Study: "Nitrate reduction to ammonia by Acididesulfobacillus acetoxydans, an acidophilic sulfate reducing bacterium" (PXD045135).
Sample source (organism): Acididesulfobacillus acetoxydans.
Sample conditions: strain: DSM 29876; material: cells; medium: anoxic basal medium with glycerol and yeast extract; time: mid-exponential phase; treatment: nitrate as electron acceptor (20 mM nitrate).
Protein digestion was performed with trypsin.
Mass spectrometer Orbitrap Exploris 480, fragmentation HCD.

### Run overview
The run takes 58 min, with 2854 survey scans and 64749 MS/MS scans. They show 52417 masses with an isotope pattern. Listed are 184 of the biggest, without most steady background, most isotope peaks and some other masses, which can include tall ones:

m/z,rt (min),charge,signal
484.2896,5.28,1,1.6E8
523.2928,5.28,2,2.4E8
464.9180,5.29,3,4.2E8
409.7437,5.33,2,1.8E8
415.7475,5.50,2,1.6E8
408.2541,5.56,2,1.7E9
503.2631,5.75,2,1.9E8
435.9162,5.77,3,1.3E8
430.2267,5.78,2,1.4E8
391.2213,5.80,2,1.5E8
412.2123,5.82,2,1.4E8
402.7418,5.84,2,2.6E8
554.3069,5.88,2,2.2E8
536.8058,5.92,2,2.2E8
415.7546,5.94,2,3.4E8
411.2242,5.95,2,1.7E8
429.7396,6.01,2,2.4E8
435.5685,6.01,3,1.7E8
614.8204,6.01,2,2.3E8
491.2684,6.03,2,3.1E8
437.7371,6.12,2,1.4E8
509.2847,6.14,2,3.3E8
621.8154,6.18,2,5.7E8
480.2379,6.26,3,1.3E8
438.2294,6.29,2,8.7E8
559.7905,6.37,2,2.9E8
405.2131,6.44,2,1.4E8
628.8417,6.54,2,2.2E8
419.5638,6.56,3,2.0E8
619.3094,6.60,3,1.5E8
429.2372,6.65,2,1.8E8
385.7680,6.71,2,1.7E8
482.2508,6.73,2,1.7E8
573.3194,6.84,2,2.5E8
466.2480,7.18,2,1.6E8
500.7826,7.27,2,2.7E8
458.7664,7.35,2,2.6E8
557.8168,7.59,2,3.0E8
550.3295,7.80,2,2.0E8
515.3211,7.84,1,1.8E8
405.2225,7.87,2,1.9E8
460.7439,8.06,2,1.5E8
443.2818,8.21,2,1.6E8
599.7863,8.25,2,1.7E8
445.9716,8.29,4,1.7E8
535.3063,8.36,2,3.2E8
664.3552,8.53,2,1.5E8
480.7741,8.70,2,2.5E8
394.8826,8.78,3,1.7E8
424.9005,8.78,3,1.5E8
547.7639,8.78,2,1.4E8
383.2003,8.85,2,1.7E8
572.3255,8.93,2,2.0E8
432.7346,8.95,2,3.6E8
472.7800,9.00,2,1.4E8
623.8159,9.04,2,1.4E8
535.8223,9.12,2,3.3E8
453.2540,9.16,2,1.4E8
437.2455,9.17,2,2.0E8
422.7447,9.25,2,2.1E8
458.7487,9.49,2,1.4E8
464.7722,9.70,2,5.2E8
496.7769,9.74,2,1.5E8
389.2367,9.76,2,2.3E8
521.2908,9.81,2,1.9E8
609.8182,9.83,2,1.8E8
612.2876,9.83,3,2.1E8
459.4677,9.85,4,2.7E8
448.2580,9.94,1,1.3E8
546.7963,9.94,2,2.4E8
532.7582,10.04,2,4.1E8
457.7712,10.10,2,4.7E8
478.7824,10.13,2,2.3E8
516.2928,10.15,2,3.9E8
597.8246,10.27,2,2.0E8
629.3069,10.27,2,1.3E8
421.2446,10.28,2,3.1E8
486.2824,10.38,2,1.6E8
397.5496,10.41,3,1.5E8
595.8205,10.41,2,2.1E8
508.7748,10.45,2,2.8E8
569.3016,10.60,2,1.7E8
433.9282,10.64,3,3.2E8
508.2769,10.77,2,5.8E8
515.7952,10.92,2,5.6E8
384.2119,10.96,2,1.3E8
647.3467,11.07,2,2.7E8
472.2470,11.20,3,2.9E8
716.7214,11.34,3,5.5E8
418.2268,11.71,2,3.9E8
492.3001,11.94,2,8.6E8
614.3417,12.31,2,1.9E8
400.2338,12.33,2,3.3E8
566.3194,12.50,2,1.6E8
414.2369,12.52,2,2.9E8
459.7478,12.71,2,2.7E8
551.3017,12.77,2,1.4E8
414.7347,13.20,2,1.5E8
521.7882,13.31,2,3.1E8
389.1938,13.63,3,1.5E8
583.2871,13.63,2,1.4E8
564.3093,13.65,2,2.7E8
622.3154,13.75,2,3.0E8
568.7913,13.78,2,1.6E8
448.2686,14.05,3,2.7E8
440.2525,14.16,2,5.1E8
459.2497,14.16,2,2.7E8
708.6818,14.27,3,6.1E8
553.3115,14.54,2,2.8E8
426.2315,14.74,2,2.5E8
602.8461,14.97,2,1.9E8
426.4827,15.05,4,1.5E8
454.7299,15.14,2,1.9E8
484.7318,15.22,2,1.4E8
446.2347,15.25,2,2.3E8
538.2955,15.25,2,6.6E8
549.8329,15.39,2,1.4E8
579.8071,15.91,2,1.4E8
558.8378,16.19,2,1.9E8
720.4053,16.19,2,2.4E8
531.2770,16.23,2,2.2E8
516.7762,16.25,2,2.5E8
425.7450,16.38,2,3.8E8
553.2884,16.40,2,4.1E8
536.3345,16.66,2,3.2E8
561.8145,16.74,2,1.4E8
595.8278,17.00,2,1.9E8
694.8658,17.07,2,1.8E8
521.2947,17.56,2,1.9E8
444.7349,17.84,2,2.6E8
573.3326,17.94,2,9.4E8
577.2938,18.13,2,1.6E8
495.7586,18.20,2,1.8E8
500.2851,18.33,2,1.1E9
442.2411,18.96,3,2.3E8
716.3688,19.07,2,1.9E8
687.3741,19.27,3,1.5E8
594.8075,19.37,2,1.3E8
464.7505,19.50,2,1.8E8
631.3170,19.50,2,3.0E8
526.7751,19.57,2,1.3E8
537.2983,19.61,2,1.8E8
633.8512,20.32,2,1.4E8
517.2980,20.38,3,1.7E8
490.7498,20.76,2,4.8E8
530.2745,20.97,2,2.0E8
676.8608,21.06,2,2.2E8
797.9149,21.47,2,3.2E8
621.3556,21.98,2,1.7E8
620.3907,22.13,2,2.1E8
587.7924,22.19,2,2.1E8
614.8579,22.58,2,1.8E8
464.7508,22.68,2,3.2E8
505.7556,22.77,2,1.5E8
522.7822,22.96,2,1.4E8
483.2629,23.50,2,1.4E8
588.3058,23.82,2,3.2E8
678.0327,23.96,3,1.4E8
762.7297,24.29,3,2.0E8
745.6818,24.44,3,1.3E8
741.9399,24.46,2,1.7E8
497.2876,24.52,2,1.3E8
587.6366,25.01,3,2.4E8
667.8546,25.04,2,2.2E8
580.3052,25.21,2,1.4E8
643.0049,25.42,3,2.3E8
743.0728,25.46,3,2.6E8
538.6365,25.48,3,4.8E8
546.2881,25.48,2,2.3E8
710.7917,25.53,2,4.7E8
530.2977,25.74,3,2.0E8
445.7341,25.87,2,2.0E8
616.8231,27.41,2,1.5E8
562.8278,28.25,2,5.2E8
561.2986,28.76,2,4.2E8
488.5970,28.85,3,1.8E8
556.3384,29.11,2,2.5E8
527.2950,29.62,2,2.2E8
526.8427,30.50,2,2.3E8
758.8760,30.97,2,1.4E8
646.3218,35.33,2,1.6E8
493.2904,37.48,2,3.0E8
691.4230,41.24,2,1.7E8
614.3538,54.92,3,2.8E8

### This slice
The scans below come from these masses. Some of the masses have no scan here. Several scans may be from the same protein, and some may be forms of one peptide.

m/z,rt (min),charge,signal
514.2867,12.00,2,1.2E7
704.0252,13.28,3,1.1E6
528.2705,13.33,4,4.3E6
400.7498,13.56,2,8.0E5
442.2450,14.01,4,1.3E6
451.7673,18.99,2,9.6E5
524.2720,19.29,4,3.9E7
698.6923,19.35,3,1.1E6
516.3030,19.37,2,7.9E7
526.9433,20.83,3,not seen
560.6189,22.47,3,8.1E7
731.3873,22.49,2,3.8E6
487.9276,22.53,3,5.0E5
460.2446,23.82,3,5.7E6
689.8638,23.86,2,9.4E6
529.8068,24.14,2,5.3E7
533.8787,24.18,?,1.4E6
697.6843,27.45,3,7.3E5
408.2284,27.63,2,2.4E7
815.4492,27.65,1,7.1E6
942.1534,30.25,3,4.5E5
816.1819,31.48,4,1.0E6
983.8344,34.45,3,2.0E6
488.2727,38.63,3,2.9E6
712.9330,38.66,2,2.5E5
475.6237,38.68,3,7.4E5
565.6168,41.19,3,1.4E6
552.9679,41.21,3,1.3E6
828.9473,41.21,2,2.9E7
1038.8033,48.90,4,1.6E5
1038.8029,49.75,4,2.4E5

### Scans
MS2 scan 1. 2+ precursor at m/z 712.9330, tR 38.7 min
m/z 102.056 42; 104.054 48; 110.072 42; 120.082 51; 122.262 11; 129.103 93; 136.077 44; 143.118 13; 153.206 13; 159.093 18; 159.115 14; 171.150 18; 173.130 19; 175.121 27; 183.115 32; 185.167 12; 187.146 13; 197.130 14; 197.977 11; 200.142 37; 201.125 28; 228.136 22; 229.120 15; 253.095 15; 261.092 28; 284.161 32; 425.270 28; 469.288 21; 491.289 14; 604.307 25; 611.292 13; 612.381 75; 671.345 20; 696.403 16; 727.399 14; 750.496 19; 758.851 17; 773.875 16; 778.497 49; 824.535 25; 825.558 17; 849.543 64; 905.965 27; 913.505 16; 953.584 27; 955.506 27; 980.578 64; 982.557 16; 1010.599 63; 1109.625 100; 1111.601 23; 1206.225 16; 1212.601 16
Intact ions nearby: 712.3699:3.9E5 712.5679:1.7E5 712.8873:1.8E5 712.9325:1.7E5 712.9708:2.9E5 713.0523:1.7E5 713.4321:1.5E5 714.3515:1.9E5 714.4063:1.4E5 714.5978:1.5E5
Interpretation: VTTLGELVPILNR
Match probability: 99%
From: CO-methylating acetyl-CoA synthase (DEACI_1304, A0A8S0WGF2)
Peak assignments: 102.056 imm E | 173.130 a2 | 175.121 y1 | 183.115 b2-H2O | 201.125 b2 | 284.161 b3-H2O | 612.381 y5 | 696.403 b7-H2O | 824.535 y7 | 953.584 y8 | 1010.599 y9

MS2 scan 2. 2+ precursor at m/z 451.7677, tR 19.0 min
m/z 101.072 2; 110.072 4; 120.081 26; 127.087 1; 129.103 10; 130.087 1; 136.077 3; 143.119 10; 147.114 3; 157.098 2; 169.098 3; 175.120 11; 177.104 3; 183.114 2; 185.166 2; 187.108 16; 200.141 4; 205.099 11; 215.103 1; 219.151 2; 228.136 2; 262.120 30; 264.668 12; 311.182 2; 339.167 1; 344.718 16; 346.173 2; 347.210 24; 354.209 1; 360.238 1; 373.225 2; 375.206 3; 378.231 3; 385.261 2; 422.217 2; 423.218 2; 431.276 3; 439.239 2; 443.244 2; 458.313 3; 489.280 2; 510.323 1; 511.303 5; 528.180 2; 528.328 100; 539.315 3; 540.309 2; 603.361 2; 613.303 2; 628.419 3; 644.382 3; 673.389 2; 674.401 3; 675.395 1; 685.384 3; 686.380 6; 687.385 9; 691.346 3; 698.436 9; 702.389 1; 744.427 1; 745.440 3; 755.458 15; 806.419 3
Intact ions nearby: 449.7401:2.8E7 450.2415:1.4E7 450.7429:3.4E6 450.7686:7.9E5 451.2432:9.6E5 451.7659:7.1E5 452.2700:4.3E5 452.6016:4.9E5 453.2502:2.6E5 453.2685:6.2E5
Interpretation: FGGIPAGKR
Match probability: 99%
From: CO-methylating acetyl-CoA synthase (DEACI_1304, A0A8S0WGF2)
Peak assignments: 120.081 imm F | 169.098 int(PA) | 175.120 y1 | 177.104 a2 | 205.099 b2 | 228.136 int(GGI) | 262.120 b3 | 264.668 y5(2+) | 347.210 a4 | 360.238 y3 | 375.206 b4 | 378.231 y8(2+) | 431.276 y4 | 511.303 y5-NH3 | 528.328 y5 | 698.436 y7 | 755.458 y8

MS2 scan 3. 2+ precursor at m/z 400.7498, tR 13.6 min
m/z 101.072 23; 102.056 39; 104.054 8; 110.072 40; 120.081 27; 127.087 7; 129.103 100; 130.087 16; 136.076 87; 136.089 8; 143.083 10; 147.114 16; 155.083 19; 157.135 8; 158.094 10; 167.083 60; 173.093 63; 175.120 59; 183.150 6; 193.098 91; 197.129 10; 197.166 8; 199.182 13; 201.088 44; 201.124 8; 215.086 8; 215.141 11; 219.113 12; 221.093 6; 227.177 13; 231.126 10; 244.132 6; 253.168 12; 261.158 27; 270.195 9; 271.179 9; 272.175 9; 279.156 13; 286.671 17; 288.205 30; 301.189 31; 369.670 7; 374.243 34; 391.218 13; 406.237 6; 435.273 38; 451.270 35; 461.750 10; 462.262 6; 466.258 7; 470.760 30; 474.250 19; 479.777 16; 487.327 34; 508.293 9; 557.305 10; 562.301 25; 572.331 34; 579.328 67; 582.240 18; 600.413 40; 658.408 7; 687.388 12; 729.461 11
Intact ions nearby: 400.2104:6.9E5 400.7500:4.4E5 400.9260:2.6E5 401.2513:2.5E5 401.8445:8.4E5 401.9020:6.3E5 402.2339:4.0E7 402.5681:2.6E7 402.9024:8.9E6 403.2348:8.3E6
Interpretation: AEILLNK
Match probability: 99%
From: CO-methylating acetyl-CoA synthase (DEACI_1304, A0A8S0WGF2)
Peak assignments: 102.056 imm E | 129.103 y1-H2O | 130.087 y1-NH3 | 147.114 y1 | 173.093 a2 | 201.088 b2 | 244.132 y2-NH3 | 261.158 y2 | 374.243 y3 | 487.327 y4 | 600.413 y5 | 729.461 y6

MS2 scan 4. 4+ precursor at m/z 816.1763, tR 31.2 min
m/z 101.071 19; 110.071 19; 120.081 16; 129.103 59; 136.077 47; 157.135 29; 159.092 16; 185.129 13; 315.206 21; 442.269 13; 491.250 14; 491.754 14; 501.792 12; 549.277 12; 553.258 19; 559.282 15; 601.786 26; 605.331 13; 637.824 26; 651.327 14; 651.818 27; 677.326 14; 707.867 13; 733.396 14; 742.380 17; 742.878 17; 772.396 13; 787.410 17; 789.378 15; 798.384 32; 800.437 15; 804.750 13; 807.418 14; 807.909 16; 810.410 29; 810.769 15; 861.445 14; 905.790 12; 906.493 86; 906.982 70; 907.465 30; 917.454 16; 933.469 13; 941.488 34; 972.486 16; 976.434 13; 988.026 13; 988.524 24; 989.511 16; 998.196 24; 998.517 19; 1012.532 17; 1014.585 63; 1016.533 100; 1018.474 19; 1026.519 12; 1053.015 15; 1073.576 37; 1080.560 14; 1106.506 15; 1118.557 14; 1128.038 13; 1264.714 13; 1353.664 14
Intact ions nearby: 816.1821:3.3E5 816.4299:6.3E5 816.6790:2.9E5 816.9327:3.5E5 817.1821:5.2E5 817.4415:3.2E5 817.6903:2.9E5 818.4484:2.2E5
Interpretation: AIKEYGAQQQIGYPDTAYHLPVITALSGEK
Match probability: 90%
From: CO-methylating acetyl-CoA synthase (DEACI_1304, A0A8S0WGF2)
Peak assignments: 101.071 imm Q | 110.071 imm H | 129.103 y1-H2O | 136.077 imm Y | 157.135 a2 | 185.129 b2 | 442.269 b4 | 559.282 b10(2+) | 605.331 b5 | 733.396 b7 | 800.437 y15(2+) | 861.445 b8 | 906.493 y17(2+) | 972.486 b9-NH3 | 988.026 y18(2+) | 988.524 y18(2+) M+1 | 989.511 b9 | 1014.585 y10 | 1016.533 y19(2+) | 1026.519 y28(3+) | 1264.714 y12

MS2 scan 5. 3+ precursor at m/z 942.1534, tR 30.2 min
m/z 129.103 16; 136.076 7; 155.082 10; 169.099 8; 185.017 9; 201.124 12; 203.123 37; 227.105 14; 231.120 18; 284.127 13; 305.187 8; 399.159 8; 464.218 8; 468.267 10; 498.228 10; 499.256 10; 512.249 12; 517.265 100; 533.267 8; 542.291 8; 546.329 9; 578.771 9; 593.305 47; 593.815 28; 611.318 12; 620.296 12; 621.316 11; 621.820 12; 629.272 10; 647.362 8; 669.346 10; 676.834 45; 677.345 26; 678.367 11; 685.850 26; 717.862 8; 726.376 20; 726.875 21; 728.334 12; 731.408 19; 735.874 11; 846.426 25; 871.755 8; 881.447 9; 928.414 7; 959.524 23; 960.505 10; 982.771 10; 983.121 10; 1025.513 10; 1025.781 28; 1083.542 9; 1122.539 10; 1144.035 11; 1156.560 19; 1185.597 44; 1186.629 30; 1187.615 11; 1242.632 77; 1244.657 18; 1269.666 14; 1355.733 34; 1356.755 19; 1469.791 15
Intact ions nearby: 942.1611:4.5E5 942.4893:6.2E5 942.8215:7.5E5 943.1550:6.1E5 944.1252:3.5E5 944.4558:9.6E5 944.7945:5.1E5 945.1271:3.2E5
Interpretation: MVGPDEVKDGQITVIGPELDTIPDGTK
Match probability: 90%
From: CO-methylating acetyl-CoA synthase (DEACI_1304, A0A8S0WGF2)
Peak assignments: 129.103 y1-H2O | 155.082 int(GP) | 201.124 int(TV) | 203.123 a2 | 227.105 int(PE) | 231.120 b2 | 284.127 int(GPE) | 305.187 y3 | 499.256 y5-H2O | 517.265 y5 | 578.771 b11(2+) | 593.305 y11(2+) | 621.820 y12(2+) | 629.272 b6 | 669.346 y13-H2O(2+) | 676.834 b13-H2O(2+) | 678.367 y13(2+) | 685.850 b13(2+) | 726.376 b14-H2O(2+) | 726.875 b14-NH3(2+) | 728.334 b7 | 731.408 y7 | 846.426 y8 | 959.524 y9 | 1156.560 b11 | 1185.597 y11 | 1242.632 y12 | 1355.733 y13

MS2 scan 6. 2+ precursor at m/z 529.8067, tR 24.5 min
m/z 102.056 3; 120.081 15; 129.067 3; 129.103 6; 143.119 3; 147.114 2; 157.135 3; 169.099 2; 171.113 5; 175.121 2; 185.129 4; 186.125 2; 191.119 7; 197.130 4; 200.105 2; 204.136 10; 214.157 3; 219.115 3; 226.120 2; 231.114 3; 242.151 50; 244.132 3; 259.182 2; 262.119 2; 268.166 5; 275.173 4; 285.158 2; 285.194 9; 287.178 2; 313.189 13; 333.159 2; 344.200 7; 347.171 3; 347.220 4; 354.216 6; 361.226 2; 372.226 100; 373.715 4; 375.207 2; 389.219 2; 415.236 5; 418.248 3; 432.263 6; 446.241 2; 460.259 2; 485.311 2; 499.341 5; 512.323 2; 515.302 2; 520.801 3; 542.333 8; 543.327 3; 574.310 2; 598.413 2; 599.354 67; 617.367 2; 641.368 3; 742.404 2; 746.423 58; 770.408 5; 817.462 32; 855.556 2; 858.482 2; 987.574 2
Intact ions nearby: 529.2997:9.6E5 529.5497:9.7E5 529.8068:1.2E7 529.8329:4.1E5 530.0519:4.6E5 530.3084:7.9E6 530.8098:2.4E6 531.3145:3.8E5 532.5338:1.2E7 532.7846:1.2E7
Interpretation: AGLAFGGIPAGK
Match probability: 99%
From: CO-methylating acetyl-CoA synthase (DEACI_1304, A0A8S0WGF2)
Peak assignments: 120.081 imm F | 129.067 b2 | 129.103 y1-H2O | 143.119 int(GL-CO) | 147.114 y1 | 157.135 int(LA-CO) | 169.099 int(PA) | 171.113 int(GL) | 185.129 int(LA) | 186.125 y2-H2O | 191.119 int(AF-CO) | 204.136 y2 | 214.157 a3 | 219.115 int(AF) | 226.120 int(PAG) | 242.151 b3 | 262.119 int(FGG) | 268.166 int(GIP) | 275.173 y3 | 285.194 a4 | 313.189 b4 | 333.159 int(AFGG) | 354.216 y4-H2O | 372.226 y4 | 373.715 y8(2+) | 375.207 int(FGGI) | 389.219 int(GLAF) | 432.263 a5 | 460.259 b5 | 485.311 y5 | 520.801 p-H2O(2+) | 542.333 y6 | 599.354 y7 | 746.423 y8 | 817.462 y9 | 987.574 y11
Likely also present: LRLEEEFGGEVEKVPVKR [z=4] - 175.121 y1 | 499.341 y4 | 512.323 b4 | 641.368 b5 | 770.408 b6

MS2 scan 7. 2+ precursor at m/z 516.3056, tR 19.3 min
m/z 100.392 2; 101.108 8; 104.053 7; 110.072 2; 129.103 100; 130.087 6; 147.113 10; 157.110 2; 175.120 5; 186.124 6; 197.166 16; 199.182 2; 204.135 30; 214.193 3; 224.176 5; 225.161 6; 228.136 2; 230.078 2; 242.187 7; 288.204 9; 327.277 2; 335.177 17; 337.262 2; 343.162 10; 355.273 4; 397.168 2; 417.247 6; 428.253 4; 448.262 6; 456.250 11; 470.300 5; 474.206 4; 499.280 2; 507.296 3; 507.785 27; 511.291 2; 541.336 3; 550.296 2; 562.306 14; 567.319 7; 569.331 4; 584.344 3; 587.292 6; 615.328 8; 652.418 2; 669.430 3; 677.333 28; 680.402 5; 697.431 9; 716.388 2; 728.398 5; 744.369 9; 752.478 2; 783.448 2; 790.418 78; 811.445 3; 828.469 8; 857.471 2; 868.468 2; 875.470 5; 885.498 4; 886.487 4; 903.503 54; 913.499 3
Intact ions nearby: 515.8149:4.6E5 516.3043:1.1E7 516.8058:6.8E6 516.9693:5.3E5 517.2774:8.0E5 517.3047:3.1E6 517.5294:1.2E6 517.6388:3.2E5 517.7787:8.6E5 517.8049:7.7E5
Interpretation: KLIDNLMGK
Match probability: 99%
From: CO-methylating acetyl-CoA synthase (DEACI_1304, A0A8S0WGF2)
Peak assignments: 101.108 a1 | 104.053 imm M | 129.103 y1-H2O | 130.087 y1-NH3 | 147.113 y1 | 186.124 y2-H2O | 204.135 y2 | 214.193 a2 | 224.176 b2-H2O | 225.161 b2-NH3 | 228.136 int(NL) | 230.078 int(DN) | 242.187 b2 | 327.277 a3 | 335.177 y3 | 337.262 b3-H2O | 343.162 int(IDN) | 355.273 b3 | 448.262 y4 | 456.250 int(LIDN) | 470.300 b4 | 474.206 int(DNLM) | 507.296 p-H2O(2+) | 507.785 p-NH3(2+) | 562.306 y5 | 567.319 b5-NH3 | 584.344 b5 | 669.430 a6 | 677.333 y6 | 680.402 b6-NH3 | 697.431 b6 | 790.418 y7 | 811.445 b7-NH3 | 828.469 b7 | 868.468 b8-NH3 | 885.498 b8 | 903.503 y8
Likely also present: RFPVDELR [z=2] - 175.120 y1 | 288.204 y2 | 417.247 y3 | 615.328 b5 | 728.398 y6 | 744.369 b6 | 875.470 y7

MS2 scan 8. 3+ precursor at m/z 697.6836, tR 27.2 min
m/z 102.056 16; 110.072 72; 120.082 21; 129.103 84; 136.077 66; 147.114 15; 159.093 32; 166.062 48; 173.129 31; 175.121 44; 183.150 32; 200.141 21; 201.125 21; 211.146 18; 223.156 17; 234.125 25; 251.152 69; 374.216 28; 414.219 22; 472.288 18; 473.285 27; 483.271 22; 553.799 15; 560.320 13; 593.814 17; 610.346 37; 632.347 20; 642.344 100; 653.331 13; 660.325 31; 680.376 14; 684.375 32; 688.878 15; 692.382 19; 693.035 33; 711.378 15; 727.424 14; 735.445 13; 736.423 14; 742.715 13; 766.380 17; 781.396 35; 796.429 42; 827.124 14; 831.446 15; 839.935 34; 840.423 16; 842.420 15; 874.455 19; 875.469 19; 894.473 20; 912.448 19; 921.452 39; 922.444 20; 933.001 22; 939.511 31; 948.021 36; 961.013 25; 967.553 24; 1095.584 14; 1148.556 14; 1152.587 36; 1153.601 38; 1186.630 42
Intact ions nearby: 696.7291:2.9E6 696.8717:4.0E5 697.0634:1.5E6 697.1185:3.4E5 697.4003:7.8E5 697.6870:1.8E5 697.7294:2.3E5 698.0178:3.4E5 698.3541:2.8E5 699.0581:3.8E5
Interpretation: IHYFTNYGEGIWHVAQR
Match probability: 99%
From: CO-methylating acetyl-CoA synthase (DEACI_1304, A0A8S0WGF2)
Peak assignments: 102.056 imm E | 110.072 imm H | 120.082 imm F | 136.077 imm Y | 159.093 imm W | 175.121 y1 | 223.156 a2 | 251.152 b2 | 374.216 y3 | 414.219 b3 | 473.285 y4 | 610.346 y5 | 796.429 y6 | 912.448 y15-NH3(2+) | 1095.584 y9 | 1152.587 y10

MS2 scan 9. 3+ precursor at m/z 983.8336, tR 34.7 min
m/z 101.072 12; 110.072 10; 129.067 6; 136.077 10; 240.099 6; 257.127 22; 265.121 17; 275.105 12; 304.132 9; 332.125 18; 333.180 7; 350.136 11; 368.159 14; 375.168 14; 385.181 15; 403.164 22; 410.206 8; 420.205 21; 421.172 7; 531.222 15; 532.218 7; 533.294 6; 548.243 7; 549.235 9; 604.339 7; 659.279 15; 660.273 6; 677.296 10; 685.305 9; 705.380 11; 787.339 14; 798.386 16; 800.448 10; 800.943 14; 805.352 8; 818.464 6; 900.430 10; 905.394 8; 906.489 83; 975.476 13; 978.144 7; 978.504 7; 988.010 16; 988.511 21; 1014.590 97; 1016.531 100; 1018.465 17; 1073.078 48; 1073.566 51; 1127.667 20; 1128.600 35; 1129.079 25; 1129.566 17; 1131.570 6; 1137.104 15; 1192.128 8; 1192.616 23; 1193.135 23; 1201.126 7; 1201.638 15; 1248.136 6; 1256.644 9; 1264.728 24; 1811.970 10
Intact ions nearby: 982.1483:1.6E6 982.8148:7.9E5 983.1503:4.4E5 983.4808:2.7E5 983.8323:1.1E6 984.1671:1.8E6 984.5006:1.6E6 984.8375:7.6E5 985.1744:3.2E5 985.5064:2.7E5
Against scan 4, this peptide measures about 312.20 Da lighter. Shared peaks include that scan's y10, y12, y15(2+), y17(2+), y18(2+) and y19(2+). Moved by the same mass: that scan's b8 to 549.235 (b5 here).
Interpretation: EYGAQQQIGYPDTAYHLPVITALSGEK
Match probability: 99%
From: CO-methylating acetyl-CoA synthase (DEACI_1304, A0A8S0WGF2)
Peak assignments: 101.072 imm Q | 110.072 imm H | 129.067 int(GA) | 136.077 imm Y | 257.127 int(QQ) | 265.121 a2 | 275.105 b2-H2O | 332.125 b3-H2O | 333.180 y3 | 350.136 b3 | 403.164 b4-H2O | 420.205 y4 | 421.172 b4 | 531.222 b5-H2O | 533.294 y5 | 549.235 b5 | 604.339 y6 | 659.279 b6-H2O | 660.273 b6-NH3 | 677.296 b6 | 705.380 y7 | 787.339 b7-H2O | 800.448 y15(2+) | 800.943 y15(2+) M+1 | 805.352 b7 | 818.464 y8 | 900.430 b8-H2O | 906.489 y17(2+) | 975.476 b9 | 978.144 p-NH3(3+) | 988.010 y18(2+) | 988.511 y18(2+) M+1 | 1014.590 y10 | 1016.531 y19(2+) | 1073.078 y20(2+) | 1127.667 y11 | 1128.600 y21-NH3(2+) | 1137.104 y21(2+) | 1192.128 y22-H2O(2+) | 1192.616 y22-NH3(2+) | 1201.126 y22(2+) | 1201.638 y22(2+) M+1 | 1256.644 b23-H2O(2+) | 1264.728 y12 | 1811.970 y17

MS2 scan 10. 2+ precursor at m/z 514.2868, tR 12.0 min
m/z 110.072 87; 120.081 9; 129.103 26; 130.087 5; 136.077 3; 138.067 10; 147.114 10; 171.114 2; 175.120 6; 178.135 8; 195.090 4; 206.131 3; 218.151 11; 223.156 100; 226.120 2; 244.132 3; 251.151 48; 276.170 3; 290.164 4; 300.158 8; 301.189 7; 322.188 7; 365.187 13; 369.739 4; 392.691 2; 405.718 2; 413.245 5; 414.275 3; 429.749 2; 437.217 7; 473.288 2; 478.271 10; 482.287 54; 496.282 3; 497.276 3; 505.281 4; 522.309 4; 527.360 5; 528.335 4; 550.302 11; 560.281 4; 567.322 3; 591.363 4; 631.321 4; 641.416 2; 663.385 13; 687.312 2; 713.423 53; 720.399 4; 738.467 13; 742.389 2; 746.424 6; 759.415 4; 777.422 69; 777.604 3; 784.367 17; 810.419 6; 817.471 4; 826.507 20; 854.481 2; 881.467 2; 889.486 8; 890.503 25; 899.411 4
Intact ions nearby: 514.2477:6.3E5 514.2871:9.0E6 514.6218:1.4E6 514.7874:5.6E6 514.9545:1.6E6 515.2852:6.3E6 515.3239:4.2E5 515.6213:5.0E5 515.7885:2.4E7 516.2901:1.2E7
Interpretation: HIGEILM(+15.99)AK
Match probability: 99%
From: CO-methylating acetyl-CoA synthase (DEACI_1304, A0A8S0WGF2)
Peak assignments: 110.072 imm H | 129.103 y1-H2O | 130.087 y1-NH3 | 147.114 y1 | 171.114 int(IG) | 218.151 y2 | 223.156 a2 | 251.151 b2 | 290.164 b3-H2O | 300.158 int(IGE) | 301.189 y3-CH4SO | 365.187 y3 | 405.718 b7(2+) | 413.245 int(IGEI) | 414.275 y4-CH4SO | 437.217 b4 | 478.271 y4 | 482.287 p-CH4SO(2+) | 505.281 p-H2O(2+) | 522.309 a5 | 527.360 y5-CH4SO | 550.302 b5 | 591.363 y5 | 663.385 b6 | 713.423 y7-CH4SO | 720.399 y6 | 746.424 b7-CH4SO | 759.415 y7-H2O | 777.422 y7 | 810.419 b7 | 826.507 y8-CH4SO | 881.467 b8 | 890.503 y8

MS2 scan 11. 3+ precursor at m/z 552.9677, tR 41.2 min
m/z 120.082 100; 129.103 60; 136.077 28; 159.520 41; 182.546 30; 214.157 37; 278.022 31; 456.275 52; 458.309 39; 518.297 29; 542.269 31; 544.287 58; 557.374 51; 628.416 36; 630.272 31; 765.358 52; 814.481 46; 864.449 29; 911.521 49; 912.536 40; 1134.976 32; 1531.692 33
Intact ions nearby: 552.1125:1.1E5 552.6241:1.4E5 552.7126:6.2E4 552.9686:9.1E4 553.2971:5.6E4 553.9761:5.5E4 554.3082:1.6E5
Interpretation: MVDWTIPGEAVILGR
Match probability: 90%
From: CO-methylating acetyl-CoA synthase (DEACI_1304, A0A8S0WGF2)
Peak assignments: 456.275 y9(2+) | 458.309 y4 | 557.374 y5 | 628.416 y6 | 814.481 y8 | 911.521 y9

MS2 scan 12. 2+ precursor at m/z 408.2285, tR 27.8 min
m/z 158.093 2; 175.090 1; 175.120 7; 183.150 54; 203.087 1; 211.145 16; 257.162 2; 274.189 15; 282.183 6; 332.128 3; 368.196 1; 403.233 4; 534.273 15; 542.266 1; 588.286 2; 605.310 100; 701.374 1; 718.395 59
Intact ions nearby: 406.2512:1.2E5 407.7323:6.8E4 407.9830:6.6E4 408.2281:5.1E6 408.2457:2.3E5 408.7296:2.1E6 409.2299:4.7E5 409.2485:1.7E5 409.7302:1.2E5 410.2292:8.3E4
Interpretation: PLAMEVR
Match probability: 99%
From: CO-methylating acetyl-CoA synthase (DEACI_1304, A0A8S0WGF2)
Peak assignments: 158.093 y1-NH3 | 175.090 int(AM-CO) | 175.120 y1 | 183.150 a2 | 203.087 int(AM) | 211.145 b2 | 257.162 y2-NH3 | 274.189 y2 | 282.183 b3 | 332.128 int(AME) | 403.233 y3 | 534.273 y4 | 542.266 b5 | 588.286 y5-NH3 | 605.310 y5 | 701.374 y6-NH3 | 718.395 y6

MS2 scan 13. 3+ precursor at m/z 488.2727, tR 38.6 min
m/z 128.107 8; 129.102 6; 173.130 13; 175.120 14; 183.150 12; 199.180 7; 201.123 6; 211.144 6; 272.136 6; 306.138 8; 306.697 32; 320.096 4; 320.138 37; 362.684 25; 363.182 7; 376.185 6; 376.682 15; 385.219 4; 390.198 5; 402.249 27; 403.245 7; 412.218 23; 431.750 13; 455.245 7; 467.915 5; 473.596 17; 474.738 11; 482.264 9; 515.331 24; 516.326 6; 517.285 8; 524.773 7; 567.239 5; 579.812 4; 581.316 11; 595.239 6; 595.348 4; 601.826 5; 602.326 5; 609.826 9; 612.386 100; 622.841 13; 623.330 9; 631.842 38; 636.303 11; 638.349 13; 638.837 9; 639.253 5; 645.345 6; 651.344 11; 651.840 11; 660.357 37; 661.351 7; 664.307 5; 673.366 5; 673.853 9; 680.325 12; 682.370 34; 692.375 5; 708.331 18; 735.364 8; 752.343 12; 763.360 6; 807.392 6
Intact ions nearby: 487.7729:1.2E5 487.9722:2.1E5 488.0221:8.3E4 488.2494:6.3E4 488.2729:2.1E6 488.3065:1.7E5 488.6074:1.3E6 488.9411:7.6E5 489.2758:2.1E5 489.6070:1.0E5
Compared with scan 1, the neutral mass is about 37.94 Da heavier. Shared peaks include scan 1's b2, y1 and y5.
Interpretation: VTTLGELVPILNR + a calcium ion in place of two protons (+37.947 Da) (site open)
Match probability: 90%
From: CO-methylating acetyl-CoA synthase (DEACI_1304, A0A8S0WGF2)
Peak assignments: 173.130 a2 | 175.120 y1 | 183.150 int(PI-CO) | 201.123 b2 | 211.144 int(PI) | 272.136 y2-NH3 | 306.697 y5(2+) | 385.219 y3-NH3 | 402.249 y3 | 455.245 y12(3+) | 482.264 p-H2O(3+) | 515.331 y4 | 524.773 y9(2+) | 581.316 y10(2+) | 595.348 y5-NH3 | 612.386 y5 | 622.841 y11-H2O(2+) | 623.330 y11-NH3(2+) | 631.842 y11(2+) | 673.366 y12-H2O(2+) | 673.853 y12-NH3(2+) | 682.370 y12(2+) | 752.343 b7

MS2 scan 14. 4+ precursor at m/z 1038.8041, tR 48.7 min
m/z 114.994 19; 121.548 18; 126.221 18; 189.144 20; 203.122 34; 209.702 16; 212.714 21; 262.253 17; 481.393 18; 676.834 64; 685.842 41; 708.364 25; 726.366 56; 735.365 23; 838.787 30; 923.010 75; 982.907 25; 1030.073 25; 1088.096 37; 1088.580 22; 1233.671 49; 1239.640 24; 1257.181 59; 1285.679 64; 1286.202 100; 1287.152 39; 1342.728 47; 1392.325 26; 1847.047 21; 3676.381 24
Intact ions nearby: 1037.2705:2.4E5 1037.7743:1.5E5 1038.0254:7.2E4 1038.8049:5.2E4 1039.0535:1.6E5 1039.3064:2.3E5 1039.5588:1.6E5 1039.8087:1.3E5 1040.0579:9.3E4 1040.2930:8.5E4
Relative to scan 5, the neutral mass is about 1327.75 Da heavier. Shared peaks include scan 5's b13(2+). Moved by the same mass, divided by the ion's charge: that scan's y11(2+) to 1257.181 (y23(2+) here), y12(2+) to 1285.679 (y24(2+) here).
Interpretation: MVGPDEVKDGQITVIGPELDTIPDGTKLPLGIMVDIYGR
Match probability: 60%
From: CO-methylating acetyl-CoA synthase (DEACI_1304, A0A8S0WGF2), if the peptide is right
Peak assignments: 203.122 a2 | 676.834 b13-H2O(2+) | 685.842 b13(2+) | 726.366 b14-H2O(2+) | 735.365 b14(2+) | 923.010 y17(2+) | 1030.073 y19(2+) | 1233.671 y11 | 1257.181 y23(2+) | 1285.679 y24(2+)

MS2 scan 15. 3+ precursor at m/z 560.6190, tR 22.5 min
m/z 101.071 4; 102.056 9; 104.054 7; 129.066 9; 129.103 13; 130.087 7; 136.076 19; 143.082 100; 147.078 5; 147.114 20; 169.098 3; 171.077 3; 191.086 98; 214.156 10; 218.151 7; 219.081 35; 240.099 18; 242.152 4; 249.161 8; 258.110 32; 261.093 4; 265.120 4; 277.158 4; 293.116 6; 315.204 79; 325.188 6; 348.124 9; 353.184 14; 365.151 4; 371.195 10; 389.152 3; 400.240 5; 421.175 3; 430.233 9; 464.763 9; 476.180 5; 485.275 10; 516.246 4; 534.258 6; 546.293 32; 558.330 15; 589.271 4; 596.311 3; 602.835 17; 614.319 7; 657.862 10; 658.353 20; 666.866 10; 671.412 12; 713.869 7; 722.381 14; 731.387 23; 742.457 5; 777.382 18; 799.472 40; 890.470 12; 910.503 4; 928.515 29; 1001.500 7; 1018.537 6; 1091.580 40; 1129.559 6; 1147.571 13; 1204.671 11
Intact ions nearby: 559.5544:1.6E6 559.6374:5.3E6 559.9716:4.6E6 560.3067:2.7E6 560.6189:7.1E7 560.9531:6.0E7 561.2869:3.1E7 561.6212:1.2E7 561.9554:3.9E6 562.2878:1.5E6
Interpretation: SMEQIYEGAIKDPAK
Match probability: 99%
From: CO-methylating acetyl-CoA synthase (DEACI_1304, A0A8S0WGF2)
Peak assignments: 101.071 imm Q | 102.056 imm E | 104.054 imm M | 129.066 int(GA) | 129.103 y1-H2O | 130.087 y1-NH3 | 136.076 imm Y | 147.114 y1 | 169.098 int(PA) | 191.086 a2 | 214.156 int(QI-CO) | 218.151 y2 | 219.081 b2 | 240.099 int(EQ-H2O) | 242.152 int(QI) | 249.161 int(IY-CO) | 258.110 int(EQ) | 261.093 int(ME) | 265.120 int(YE-CO) | 277.158 int(IY) | 293.116 int(YE) | 315.204 y3 | 348.124 b3 | 353.184 int(EQI-H2O) | 371.195 int(EQI) | 389.152 int(MEQ) | 400.240 y8(2+) | 421.175 int(YEGA) | 430.233 y4 | 464.763 y9(2+) | 476.180 b4 | 534.258 int(EQIY) | 546.293 y10(2+) | 558.330 y5 | 589.271 b5 | 602.835 y11(2+) | 657.862 y12-H2O(2+) | 658.353 y12-NH3(2+) | 666.866 y12(2+) | 671.412 y6 | 722.381 y13-H2O(2+) | 731.387 y13(2+) | 742.457 y7 | 799.472 y8 | 910.503 y9-H2O | 928.515 y9 | 1091.580 y10 | 1204.671 y11

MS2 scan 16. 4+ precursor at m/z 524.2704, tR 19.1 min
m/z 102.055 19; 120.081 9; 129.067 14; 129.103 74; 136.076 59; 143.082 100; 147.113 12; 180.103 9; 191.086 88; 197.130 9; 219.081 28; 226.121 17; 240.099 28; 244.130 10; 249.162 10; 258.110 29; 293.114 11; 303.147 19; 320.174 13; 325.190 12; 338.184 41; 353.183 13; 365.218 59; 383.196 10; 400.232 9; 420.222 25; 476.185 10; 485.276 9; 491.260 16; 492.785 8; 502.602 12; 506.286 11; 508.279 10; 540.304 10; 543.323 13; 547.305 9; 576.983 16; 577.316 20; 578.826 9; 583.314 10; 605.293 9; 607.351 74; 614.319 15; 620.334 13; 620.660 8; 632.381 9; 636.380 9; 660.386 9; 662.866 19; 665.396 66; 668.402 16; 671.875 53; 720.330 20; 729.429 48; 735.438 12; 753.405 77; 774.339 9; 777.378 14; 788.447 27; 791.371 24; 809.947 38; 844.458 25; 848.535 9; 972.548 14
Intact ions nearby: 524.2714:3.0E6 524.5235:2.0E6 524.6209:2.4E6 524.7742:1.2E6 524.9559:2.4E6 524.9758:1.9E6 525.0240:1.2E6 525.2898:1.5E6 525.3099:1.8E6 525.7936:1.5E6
Relative to scan 15, this peptide measures about 414.22 Da heavier. The peaks in common include scan 15's b2, b4 and y1. Shifted by that mass, divided by the ion's charge: that scan's y2 to 632.381 (y6 here), y3 to 729.429 (y7 here), y4 to 844.458 (y8 here), y5 to 972.548 (y9 here), y8(2+) to 607.351 (y12(2+) here).
Interpretation: SMEQIYEGAIKDPAKQGTK
Match probability: 99%
From: CO-methylating acetyl-CoA synthase (DEACI_1304, A0A8S0WGF2)
Peak assignments: 102.055 imm E | 129.067 int(GA) | 129.103 y1-H2O | 136.076 imm Y | 147.113 y1 | 191.086 a2 | 219.081 b2 | 240.099 int(EQ-H2O) | 244.130 int(KD) | 258.110 int(EQ) | 293.114 int(YE) | 365.218 y7(2+) | 476.185 b4 | 502.602 y14(3+) | 540.304 y15(3+) | 543.323 y10(2+) | 607.351 y12(2+) | 632.381 y6 | 662.866 y13-H2O(2+) | 671.875 y13(2+) | 729.429 y7 | 753.405 y14(2+) | 809.947 y15(2+) | 844.458 y8 | 972.548 y9
Likely also present: IKLPDTIADNASSAR [z=3] - 420.222 y4 | 491.260 y5 | 668.402 b6 | 720.330 y7 | 791.371 y8

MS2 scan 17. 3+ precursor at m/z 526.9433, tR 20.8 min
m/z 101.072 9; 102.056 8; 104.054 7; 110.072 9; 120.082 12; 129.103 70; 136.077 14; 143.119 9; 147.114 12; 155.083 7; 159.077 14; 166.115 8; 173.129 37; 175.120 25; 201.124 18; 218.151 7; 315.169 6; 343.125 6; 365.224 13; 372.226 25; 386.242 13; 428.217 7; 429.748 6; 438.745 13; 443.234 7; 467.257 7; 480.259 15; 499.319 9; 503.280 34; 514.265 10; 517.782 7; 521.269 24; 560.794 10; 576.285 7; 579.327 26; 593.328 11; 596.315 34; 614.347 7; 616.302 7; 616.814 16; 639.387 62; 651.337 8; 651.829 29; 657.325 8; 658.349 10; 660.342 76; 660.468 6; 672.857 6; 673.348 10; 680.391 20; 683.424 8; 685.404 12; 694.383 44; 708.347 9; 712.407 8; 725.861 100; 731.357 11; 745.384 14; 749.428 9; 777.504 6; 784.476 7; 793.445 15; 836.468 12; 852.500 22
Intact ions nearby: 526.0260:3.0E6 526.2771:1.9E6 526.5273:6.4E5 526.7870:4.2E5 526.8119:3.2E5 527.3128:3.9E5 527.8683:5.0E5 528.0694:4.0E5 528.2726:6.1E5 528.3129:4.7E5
Interpretation: KMQADFEGVLERR
Match probability: 99%
From: CO-methylating acetyl-CoA synthase (DEACI_1304, A0A8S0WGF2)
Peak assignments: 101.072 imm Q | 102.056 imm E | 104.054 imm M | 120.082 imm F | 166.115 y2(2+) | 175.120 y1 | 365.224 y6(2+) | 429.748 y7(2+) | 443.234 y3-NH3 | 503.280 y8(2+) | 521.269 p-NH3(3+) | 560.794 y9(2+) | 596.315 y10(2+) | 651.337 y11-H2O(2+) | 651.829 y11-NH3(2+) | 660.342 y11(2+) | 712.407 y6-NH3 | 725.861 y12(2+)

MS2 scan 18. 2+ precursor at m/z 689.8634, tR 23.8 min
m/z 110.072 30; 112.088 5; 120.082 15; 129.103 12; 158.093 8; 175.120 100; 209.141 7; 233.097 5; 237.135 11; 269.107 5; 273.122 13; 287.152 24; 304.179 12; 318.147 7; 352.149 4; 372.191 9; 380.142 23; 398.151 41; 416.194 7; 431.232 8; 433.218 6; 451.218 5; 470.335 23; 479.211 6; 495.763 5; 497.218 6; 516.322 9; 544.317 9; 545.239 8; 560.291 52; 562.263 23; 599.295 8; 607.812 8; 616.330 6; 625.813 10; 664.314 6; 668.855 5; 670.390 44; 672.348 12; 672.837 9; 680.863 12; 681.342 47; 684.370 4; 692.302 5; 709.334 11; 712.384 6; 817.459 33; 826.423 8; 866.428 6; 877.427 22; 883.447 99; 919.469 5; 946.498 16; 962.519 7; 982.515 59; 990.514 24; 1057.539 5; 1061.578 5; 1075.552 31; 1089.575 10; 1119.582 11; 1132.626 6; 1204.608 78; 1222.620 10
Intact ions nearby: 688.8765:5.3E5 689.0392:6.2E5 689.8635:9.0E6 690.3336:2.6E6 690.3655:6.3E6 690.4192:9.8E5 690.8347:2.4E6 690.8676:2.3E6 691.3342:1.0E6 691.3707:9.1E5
Interpretation: FREEFPAIVDR
Match probability: 99%
From: CO-methylating acetyl-CoA synthase (DEACI_1304, A0A8S0WGF2)
Peak assignments: 112.088 imm R-NH3 | 120.082 imm F | 158.093 y1-NH3 | 175.120 y1 | 273.122 y2-NH3 | 287.152 b2-NH3 | 304.179 b2 | 372.191 y3-NH3 | 416.194 b3-NH3 | 433.218 b3 | 495.763 b8(2+) | 545.239 b4-NH3 | 562.263 b4 | 607.812 y10-NH3(2+) | 616.330 y10(2+) | 670.390 y6 | 680.863 p-H2O(2+) | 681.342 p-NH3(2+) | 692.302 b5-NH3 | 709.334 b5 | 817.459 y7 | 877.427 b7 | 946.498 y8 | 962.519 a8 | 990.514 b8 | 1057.539 y9-H2O | 1061.578 a9 | 1075.552 y9 | 1089.575 b9 | 1204.608 b10
Likely also present: EMHVGNLYFNR [z=2] - 398.151 b3 | 497.218 b4 | 599.295 y4 | 712.384 y5 | 826.423 y6 | 883.447 y7 | 982.515 y8 | 1119.582 y9

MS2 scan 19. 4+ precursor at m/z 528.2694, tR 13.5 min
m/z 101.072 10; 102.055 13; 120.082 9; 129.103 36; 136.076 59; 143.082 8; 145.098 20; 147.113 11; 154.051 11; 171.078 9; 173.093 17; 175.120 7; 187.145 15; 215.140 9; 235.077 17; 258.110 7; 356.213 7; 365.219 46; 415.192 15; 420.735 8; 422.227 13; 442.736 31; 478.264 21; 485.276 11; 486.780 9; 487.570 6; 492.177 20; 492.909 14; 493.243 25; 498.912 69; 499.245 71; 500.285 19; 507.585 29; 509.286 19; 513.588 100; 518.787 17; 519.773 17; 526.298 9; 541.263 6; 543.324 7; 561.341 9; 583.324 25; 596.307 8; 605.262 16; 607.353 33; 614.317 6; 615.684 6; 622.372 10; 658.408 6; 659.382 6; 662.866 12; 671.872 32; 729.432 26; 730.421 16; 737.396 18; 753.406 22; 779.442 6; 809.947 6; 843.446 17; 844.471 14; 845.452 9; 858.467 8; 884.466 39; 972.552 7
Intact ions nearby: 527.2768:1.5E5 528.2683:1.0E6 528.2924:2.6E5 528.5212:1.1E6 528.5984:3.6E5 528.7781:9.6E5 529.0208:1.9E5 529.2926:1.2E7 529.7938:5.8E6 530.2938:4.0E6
Against scan 16, this peptide measures about 16.00 Da heavier. The peaks in common include scan 16's y7, y7(2+), y9, y10(2+), y12(2+), y13(2+), y14(2+) and y15(2+). Moved by the same mass: that scan's b2 to 235.077, b4 to 492.177.
Interpretation: SM(+15.99)EQIYEGAIKDPAKQGTK
Match probability: 99%
From: CO-methylating acetyl-CoA synthase (DEACI_1304, A0A8S0WGF2)
Peak assignments: 101.072 imm Q | 102.055 imm E | 129.103 y1-H2O | 136.076 imm Y | 147.113 y1 | 171.078 b2-CH4SO | 235.077 b2 | 258.110 int(EGA) | 356.213 y7-H2O(2+) | 365.219 y7(2+) | 478.264 y9-NH3(2+) | 486.780 y9(2+) | 492.177 b4 | 541.263 b5-CH4SO | 543.324 y10(2+) | 561.341 y5 | 583.324 int(PAKQGT) | 605.262 b5 | 607.353 y12(2+) | 662.866 y13-H2O(2+) | 671.872 y13(2+) | 729.432 y7 | 753.406 y14(2+) | 809.947 y15(2+) | 972.552 y9

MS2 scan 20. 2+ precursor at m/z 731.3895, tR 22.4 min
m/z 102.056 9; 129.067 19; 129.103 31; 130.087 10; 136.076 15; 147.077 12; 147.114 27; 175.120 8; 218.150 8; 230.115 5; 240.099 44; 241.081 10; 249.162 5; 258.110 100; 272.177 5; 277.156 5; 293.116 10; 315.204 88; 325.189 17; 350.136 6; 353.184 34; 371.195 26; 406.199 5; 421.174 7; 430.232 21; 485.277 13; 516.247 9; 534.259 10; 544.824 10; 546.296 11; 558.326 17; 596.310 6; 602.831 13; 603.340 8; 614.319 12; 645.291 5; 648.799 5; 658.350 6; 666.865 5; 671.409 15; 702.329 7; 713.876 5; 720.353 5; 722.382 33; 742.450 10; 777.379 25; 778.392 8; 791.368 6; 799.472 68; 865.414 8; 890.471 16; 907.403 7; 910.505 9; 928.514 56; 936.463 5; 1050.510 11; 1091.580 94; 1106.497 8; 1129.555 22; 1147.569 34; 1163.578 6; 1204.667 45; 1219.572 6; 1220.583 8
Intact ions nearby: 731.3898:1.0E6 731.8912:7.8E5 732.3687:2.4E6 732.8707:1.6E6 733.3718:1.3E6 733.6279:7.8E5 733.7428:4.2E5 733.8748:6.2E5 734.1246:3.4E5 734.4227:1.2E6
Compared with scan 15, this peptide measures about 218.07 Da lighter. The two peak together, so the shorter may have broken off the longer in the ion source. The peaks in common include scan 15's y7, y8, y9, y10, y10(2+), y11, y11(2+) and y12(2+). Moved by the same mass: scan 15's b4 to 258.110 (b2 here), b5 to 371.195 (b3 here).
Interpretation: EQIYEGAIKDPAK
Match probability: 99%
From: CO-methylating acetyl-CoA synthase (DEACI_1304, A0A8S0WGF2)
Peak assignments: 102.056 a1 | 129.067 int(GA) | 129.103 y1-H2O | 130.087 y1-NH3 | 136.076 imm Y | 147.114 y1 | 218.150 y2 | 230.115 a2 | 240.099 b2-H2O | 241.081 b2-NH3 | 249.162 int(IY-CO) | 258.110 b2 | 277.156 int(IY) | 293.116 int(YE) | 315.204 y3 | 350.136 int(YEG) | 353.184 b3-H2O | 371.195 b3 | 406.199 int(IYE) | 421.174 int(YEGA) | 430.232 y4 | 516.247 b4-H2O | 534.259 b4 | 546.296 y10(2+) | 558.326 y5 | 602.831 y11(2+) | 645.291 b5-H2O | 658.350 y12-NH3(2+) | 666.865 y12(2+) | 671.409 y6 | 722.382 p-H2O(2+) | 742.450 y7 | 791.368 b7 | 799.472 y8 | 910.505 y9-H2O | 928.514 y9 | 1091.580 y10 | 1129.555 b10-H2O | 1147.569 b10 | 1204.667 y11

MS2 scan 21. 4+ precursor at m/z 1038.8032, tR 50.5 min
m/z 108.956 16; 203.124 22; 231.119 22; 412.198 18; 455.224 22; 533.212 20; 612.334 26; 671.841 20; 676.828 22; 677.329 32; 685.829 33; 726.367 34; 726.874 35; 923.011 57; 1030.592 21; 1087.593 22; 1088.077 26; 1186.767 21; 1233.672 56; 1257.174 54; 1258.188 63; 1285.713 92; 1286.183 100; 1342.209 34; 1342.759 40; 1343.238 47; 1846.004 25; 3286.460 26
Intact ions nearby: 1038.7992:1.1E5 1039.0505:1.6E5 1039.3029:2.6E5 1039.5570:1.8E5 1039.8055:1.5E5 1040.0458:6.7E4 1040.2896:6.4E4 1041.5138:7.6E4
Interpretation: MVGPDEVKDGQITVIGPELDTIPDGTKLPLGIMVDIYGR
Match probability: 60%
From: CO-methylating acetyl-CoA synthase (DEACI_1304, A0A8S0WGF2), if the peptide is right
Peak assignments: 203.124 a2 | 231.119 b2 | 612.334 int(PDGTKL) | 676.828 b13-H2O(2+) | 677.329 b13-NH3(2+) | 685.829 b13(2+) | 726.367 b14-H2O(2+) | 726.874 b14-H2O(2+) M+1 | 923.011 y17(2+) | 1087.593 y20(2+) | 1233.672 y11 | 1257.174 y23(2+) | 1342.209 y25(2+)

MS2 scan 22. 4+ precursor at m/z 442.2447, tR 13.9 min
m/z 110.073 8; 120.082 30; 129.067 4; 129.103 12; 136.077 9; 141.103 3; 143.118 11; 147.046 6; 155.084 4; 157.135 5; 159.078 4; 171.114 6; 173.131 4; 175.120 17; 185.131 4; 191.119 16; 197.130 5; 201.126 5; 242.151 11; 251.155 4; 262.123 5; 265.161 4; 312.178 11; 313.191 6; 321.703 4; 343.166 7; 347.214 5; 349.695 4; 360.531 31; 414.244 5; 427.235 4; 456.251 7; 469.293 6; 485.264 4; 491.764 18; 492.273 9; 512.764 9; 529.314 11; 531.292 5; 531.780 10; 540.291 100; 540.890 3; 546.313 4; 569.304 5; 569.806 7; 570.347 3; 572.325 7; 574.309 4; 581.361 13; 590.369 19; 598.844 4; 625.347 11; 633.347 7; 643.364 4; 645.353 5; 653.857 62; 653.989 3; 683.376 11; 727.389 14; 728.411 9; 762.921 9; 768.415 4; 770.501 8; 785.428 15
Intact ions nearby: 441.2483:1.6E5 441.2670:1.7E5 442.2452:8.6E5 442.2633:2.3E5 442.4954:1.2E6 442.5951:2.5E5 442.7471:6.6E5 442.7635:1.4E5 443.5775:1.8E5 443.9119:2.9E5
Compared with scan 6, this peptide measures about 707.35 Da heavier. The peaks in common include that scan's b2, b3 and b4. Moved by the same mass, divided by the ion's charge: scan 6's y8(2+) to 727.389 (y13(2+) here).
Interpretation: AGLAFGGIPAGKREEHR
Match probability: 99%
From: CO-methylating acetyl-CoA synthase (DEACI_1304, A0A8S0WGF2)
Peak assignments: 110.073 imm H | 120.082 imm F | 129.067 b2 | 143.118 int(GL-CO) | 157.135 int(LA-CO) | 171.114 int(GL) | 175.120 y1 | 185.131 int(LA) | 242.151 b3 | 262.123 int(FGG) | 312.178 y2 | 313.191 b4 | 360.531 y9(3+) | 456.251 y7(2+) | 485.264 y13(3+) | 491.764 y8(2+) | 531.292 b16(3+) | 531.780 y9-NH3(2+) | 540.291 y9(2+) | 574.309 b7 | 598.844 b13(2+) | 625.347 y11(2+) | 645.353 y12-NH3(2+) | 653.857 y12(2+) | 727.389 y13(2+) | 762.921 y14(2+)

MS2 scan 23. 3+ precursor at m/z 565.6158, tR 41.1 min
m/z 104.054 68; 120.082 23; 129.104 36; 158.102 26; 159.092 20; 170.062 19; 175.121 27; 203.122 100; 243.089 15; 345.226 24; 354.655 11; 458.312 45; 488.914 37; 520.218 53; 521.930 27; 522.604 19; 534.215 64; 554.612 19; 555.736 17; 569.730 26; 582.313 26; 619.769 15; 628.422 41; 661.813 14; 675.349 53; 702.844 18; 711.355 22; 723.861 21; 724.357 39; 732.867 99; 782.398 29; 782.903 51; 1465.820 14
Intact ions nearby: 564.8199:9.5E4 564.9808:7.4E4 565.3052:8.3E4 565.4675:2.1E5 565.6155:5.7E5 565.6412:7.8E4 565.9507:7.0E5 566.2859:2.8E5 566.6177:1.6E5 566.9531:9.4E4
Interpretation: MVDWTIPGEAVILGR, carrying a calcium ion in place of two protons (+37.947 Da) at an undetermined site
Match probability: 90%
From: CO-methylating acetyl-CoA synthase (DEACI_1304, A0A8S0WGF2)
Peak assignments: 104.054 imm M | 159.092 imm W | 175.121 y1 | 203.122 a2 | 345.226 y3 | 458.312 y4 | 488.914 y13(3+) | 582.313 y11(2+) | 628.422 y6 | 675.349 y12(2+) | 723.861 y13-H2O(2+) | 724.357 y13-NH3(2+) | 732.867 y13(2+) | 782.398 y14(2+) | 782.903 y14(2+) M+1

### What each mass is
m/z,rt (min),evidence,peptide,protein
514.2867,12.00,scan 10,HIGEILM(+15.99)AK,CO-methylating acetyl-CoA synthase (A0A8S0WGF2)
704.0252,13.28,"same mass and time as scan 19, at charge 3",SM(+15.99)EQIYEGAIKDPAKQGTK,CO-methylating acetyl-CoA synthase (A0A8S0WGF2)
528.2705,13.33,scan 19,SM(+15.99)EQIYEGAIKDPAKQGTK,CO-methylating acetyl-CoA synthase (A0A8S0WGF2)
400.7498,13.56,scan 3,AEILLNK,CO-methylating acetyl-CoA synthase (A0A8S0WGF2)
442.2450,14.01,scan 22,AGLAFGGIPAGKREEHR,CO-methylating acetyl-CoA synthase (A0A8S0WGF2)
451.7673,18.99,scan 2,FGGIPAGKR,CO-methylating acetyl-CoA synthase (A0A8S0WGF2)
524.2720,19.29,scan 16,SMEQIYEGAIKDPAKQGTK,CO-methylating acetyl-CoA synthase (A0A8S0WGF2)
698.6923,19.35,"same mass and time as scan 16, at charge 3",SMEQIYEGAIKDPAKQGTK,CO-methylating acetyl-CoA synthase (A0A8S0WGF2)
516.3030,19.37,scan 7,KLIDNLMGK,CO-methylating acetyl-CoA synthase (A0A8S0WGF2)
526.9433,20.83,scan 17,KMQADFEGVLERR,CO-methylating acetyl-CoA synthase (A0A8S0WGF2)
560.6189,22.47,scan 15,SMEQIYEGAIKDPAK,CO-methylating acetyl-CoA synthase (A0A8S0WGF2)
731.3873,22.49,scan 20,EQIYEGAIKDPAK,CO-methylating acetyl-CoA synthase (A0A8S0WGF2)
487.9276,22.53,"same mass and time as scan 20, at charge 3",EQIYEGAIKDPAK,CO-methylating acetyl-CoA synthase (A0A8S0WGF2)
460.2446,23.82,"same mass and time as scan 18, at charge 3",FREEFPAIVDR,CO-methylating acetyl-CoA synthase (A0A8S0WGF2)
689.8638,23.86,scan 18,FREEFPAIVDR,CO-methylating acetyl-CoA synthase (A0A8S0WGF2)
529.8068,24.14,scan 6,AGLAFGGIPAGK,CO-methylating acetyl-CoA synthase (A0A8S0WGF2)
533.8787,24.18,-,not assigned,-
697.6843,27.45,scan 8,IHYFTNYGEGIWHVAQR,CO-methylating acetyl-CoA synthase (A0A8S0WGF2)
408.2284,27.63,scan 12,PLAMEVR,CO-methylating acetyl-CoA synthase (A0A8S0WGF2)
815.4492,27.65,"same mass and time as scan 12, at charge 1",PLAMEVR,CO-methylating acetyl-CoA synthase (A0A8S0WGF2)
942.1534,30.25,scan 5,MVGPDEVKDGQITVIGPELDTIPDGTK,CO-methylating acetyl-CoA synthase (A0A8S0WGF2)
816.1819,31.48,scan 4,AIKEYGAQQQIGYPDTAYHLPVITALSGEK,CO-methylating acetyl-CoA synthase (A0A8S0WGF2)
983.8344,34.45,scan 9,EYGAQQQIGYPDTAYHLPVITALSGEK,CO-methylating acetyl-CoA synthase (A0A8S0WGF2)
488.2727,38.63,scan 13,"VTTLGELVPILNR and a calcium ion in place of two protons (+37.947 Da), position not fixed by the fragments",CO-methylating acetyl-CoA synthase (A0A8S0WGF2)
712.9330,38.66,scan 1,VTTLGELVPILNR,CO-methylating acetyl-CoA synthase (A0A8S0WGF2)
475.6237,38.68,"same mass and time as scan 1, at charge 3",VTTLGELVPILNR,CO-methylating acetyl-CoA synthase (A0A8S0WGF2)
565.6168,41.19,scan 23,"MVDWTIPGEAVILGR and a calcium ion in place of two protons (+37.947 Da), position not fixed by the fragments",CO-methylating acetyl-CoA synthase (A0A8S0WGF2)
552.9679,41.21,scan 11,MVDWTIPGEAVILGR,CO-methylating acetyl-CoA synthase (A0A8S0WGF2)
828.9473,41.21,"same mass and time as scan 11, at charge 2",MVDWTIPGEAVILGR,CO-methylating acetyl-CoA synthase (A0A8S0WGF2)
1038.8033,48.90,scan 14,MVGPDEVKDGQITVIGPELDTIPDGTKLPLGIMVDIYGR (uncertain),"CO-methylating acetyl-CoA synthase (A0A8S0WGF2), if the peptide is right"
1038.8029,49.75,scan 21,MVGPDEVKDGQITVIGPELDTIPDGTKLPLGIMVDIYGR (uncertain),"CO-methylating acetyl-CoA synthase (A0A8S0WGF2), if the peptide is right"

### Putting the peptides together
- Scans 1, 2, 3, 4, 5, 6, 7, 8, 9, 10, 11, 12, 13, 15, 16, 17, 18, 19, 20, 22 and 23: 18 peptides of CO-methylating acetyl-CoA synthase (DEACI_1304, A0A8S0WGF2). These scans cover residues 2-20, 36-85, 145-159, 168-176, 222-238, 300-306, 352-378, 391-420 and 440-459 of its 726 residues. Scans 14 and 21 may belong here too.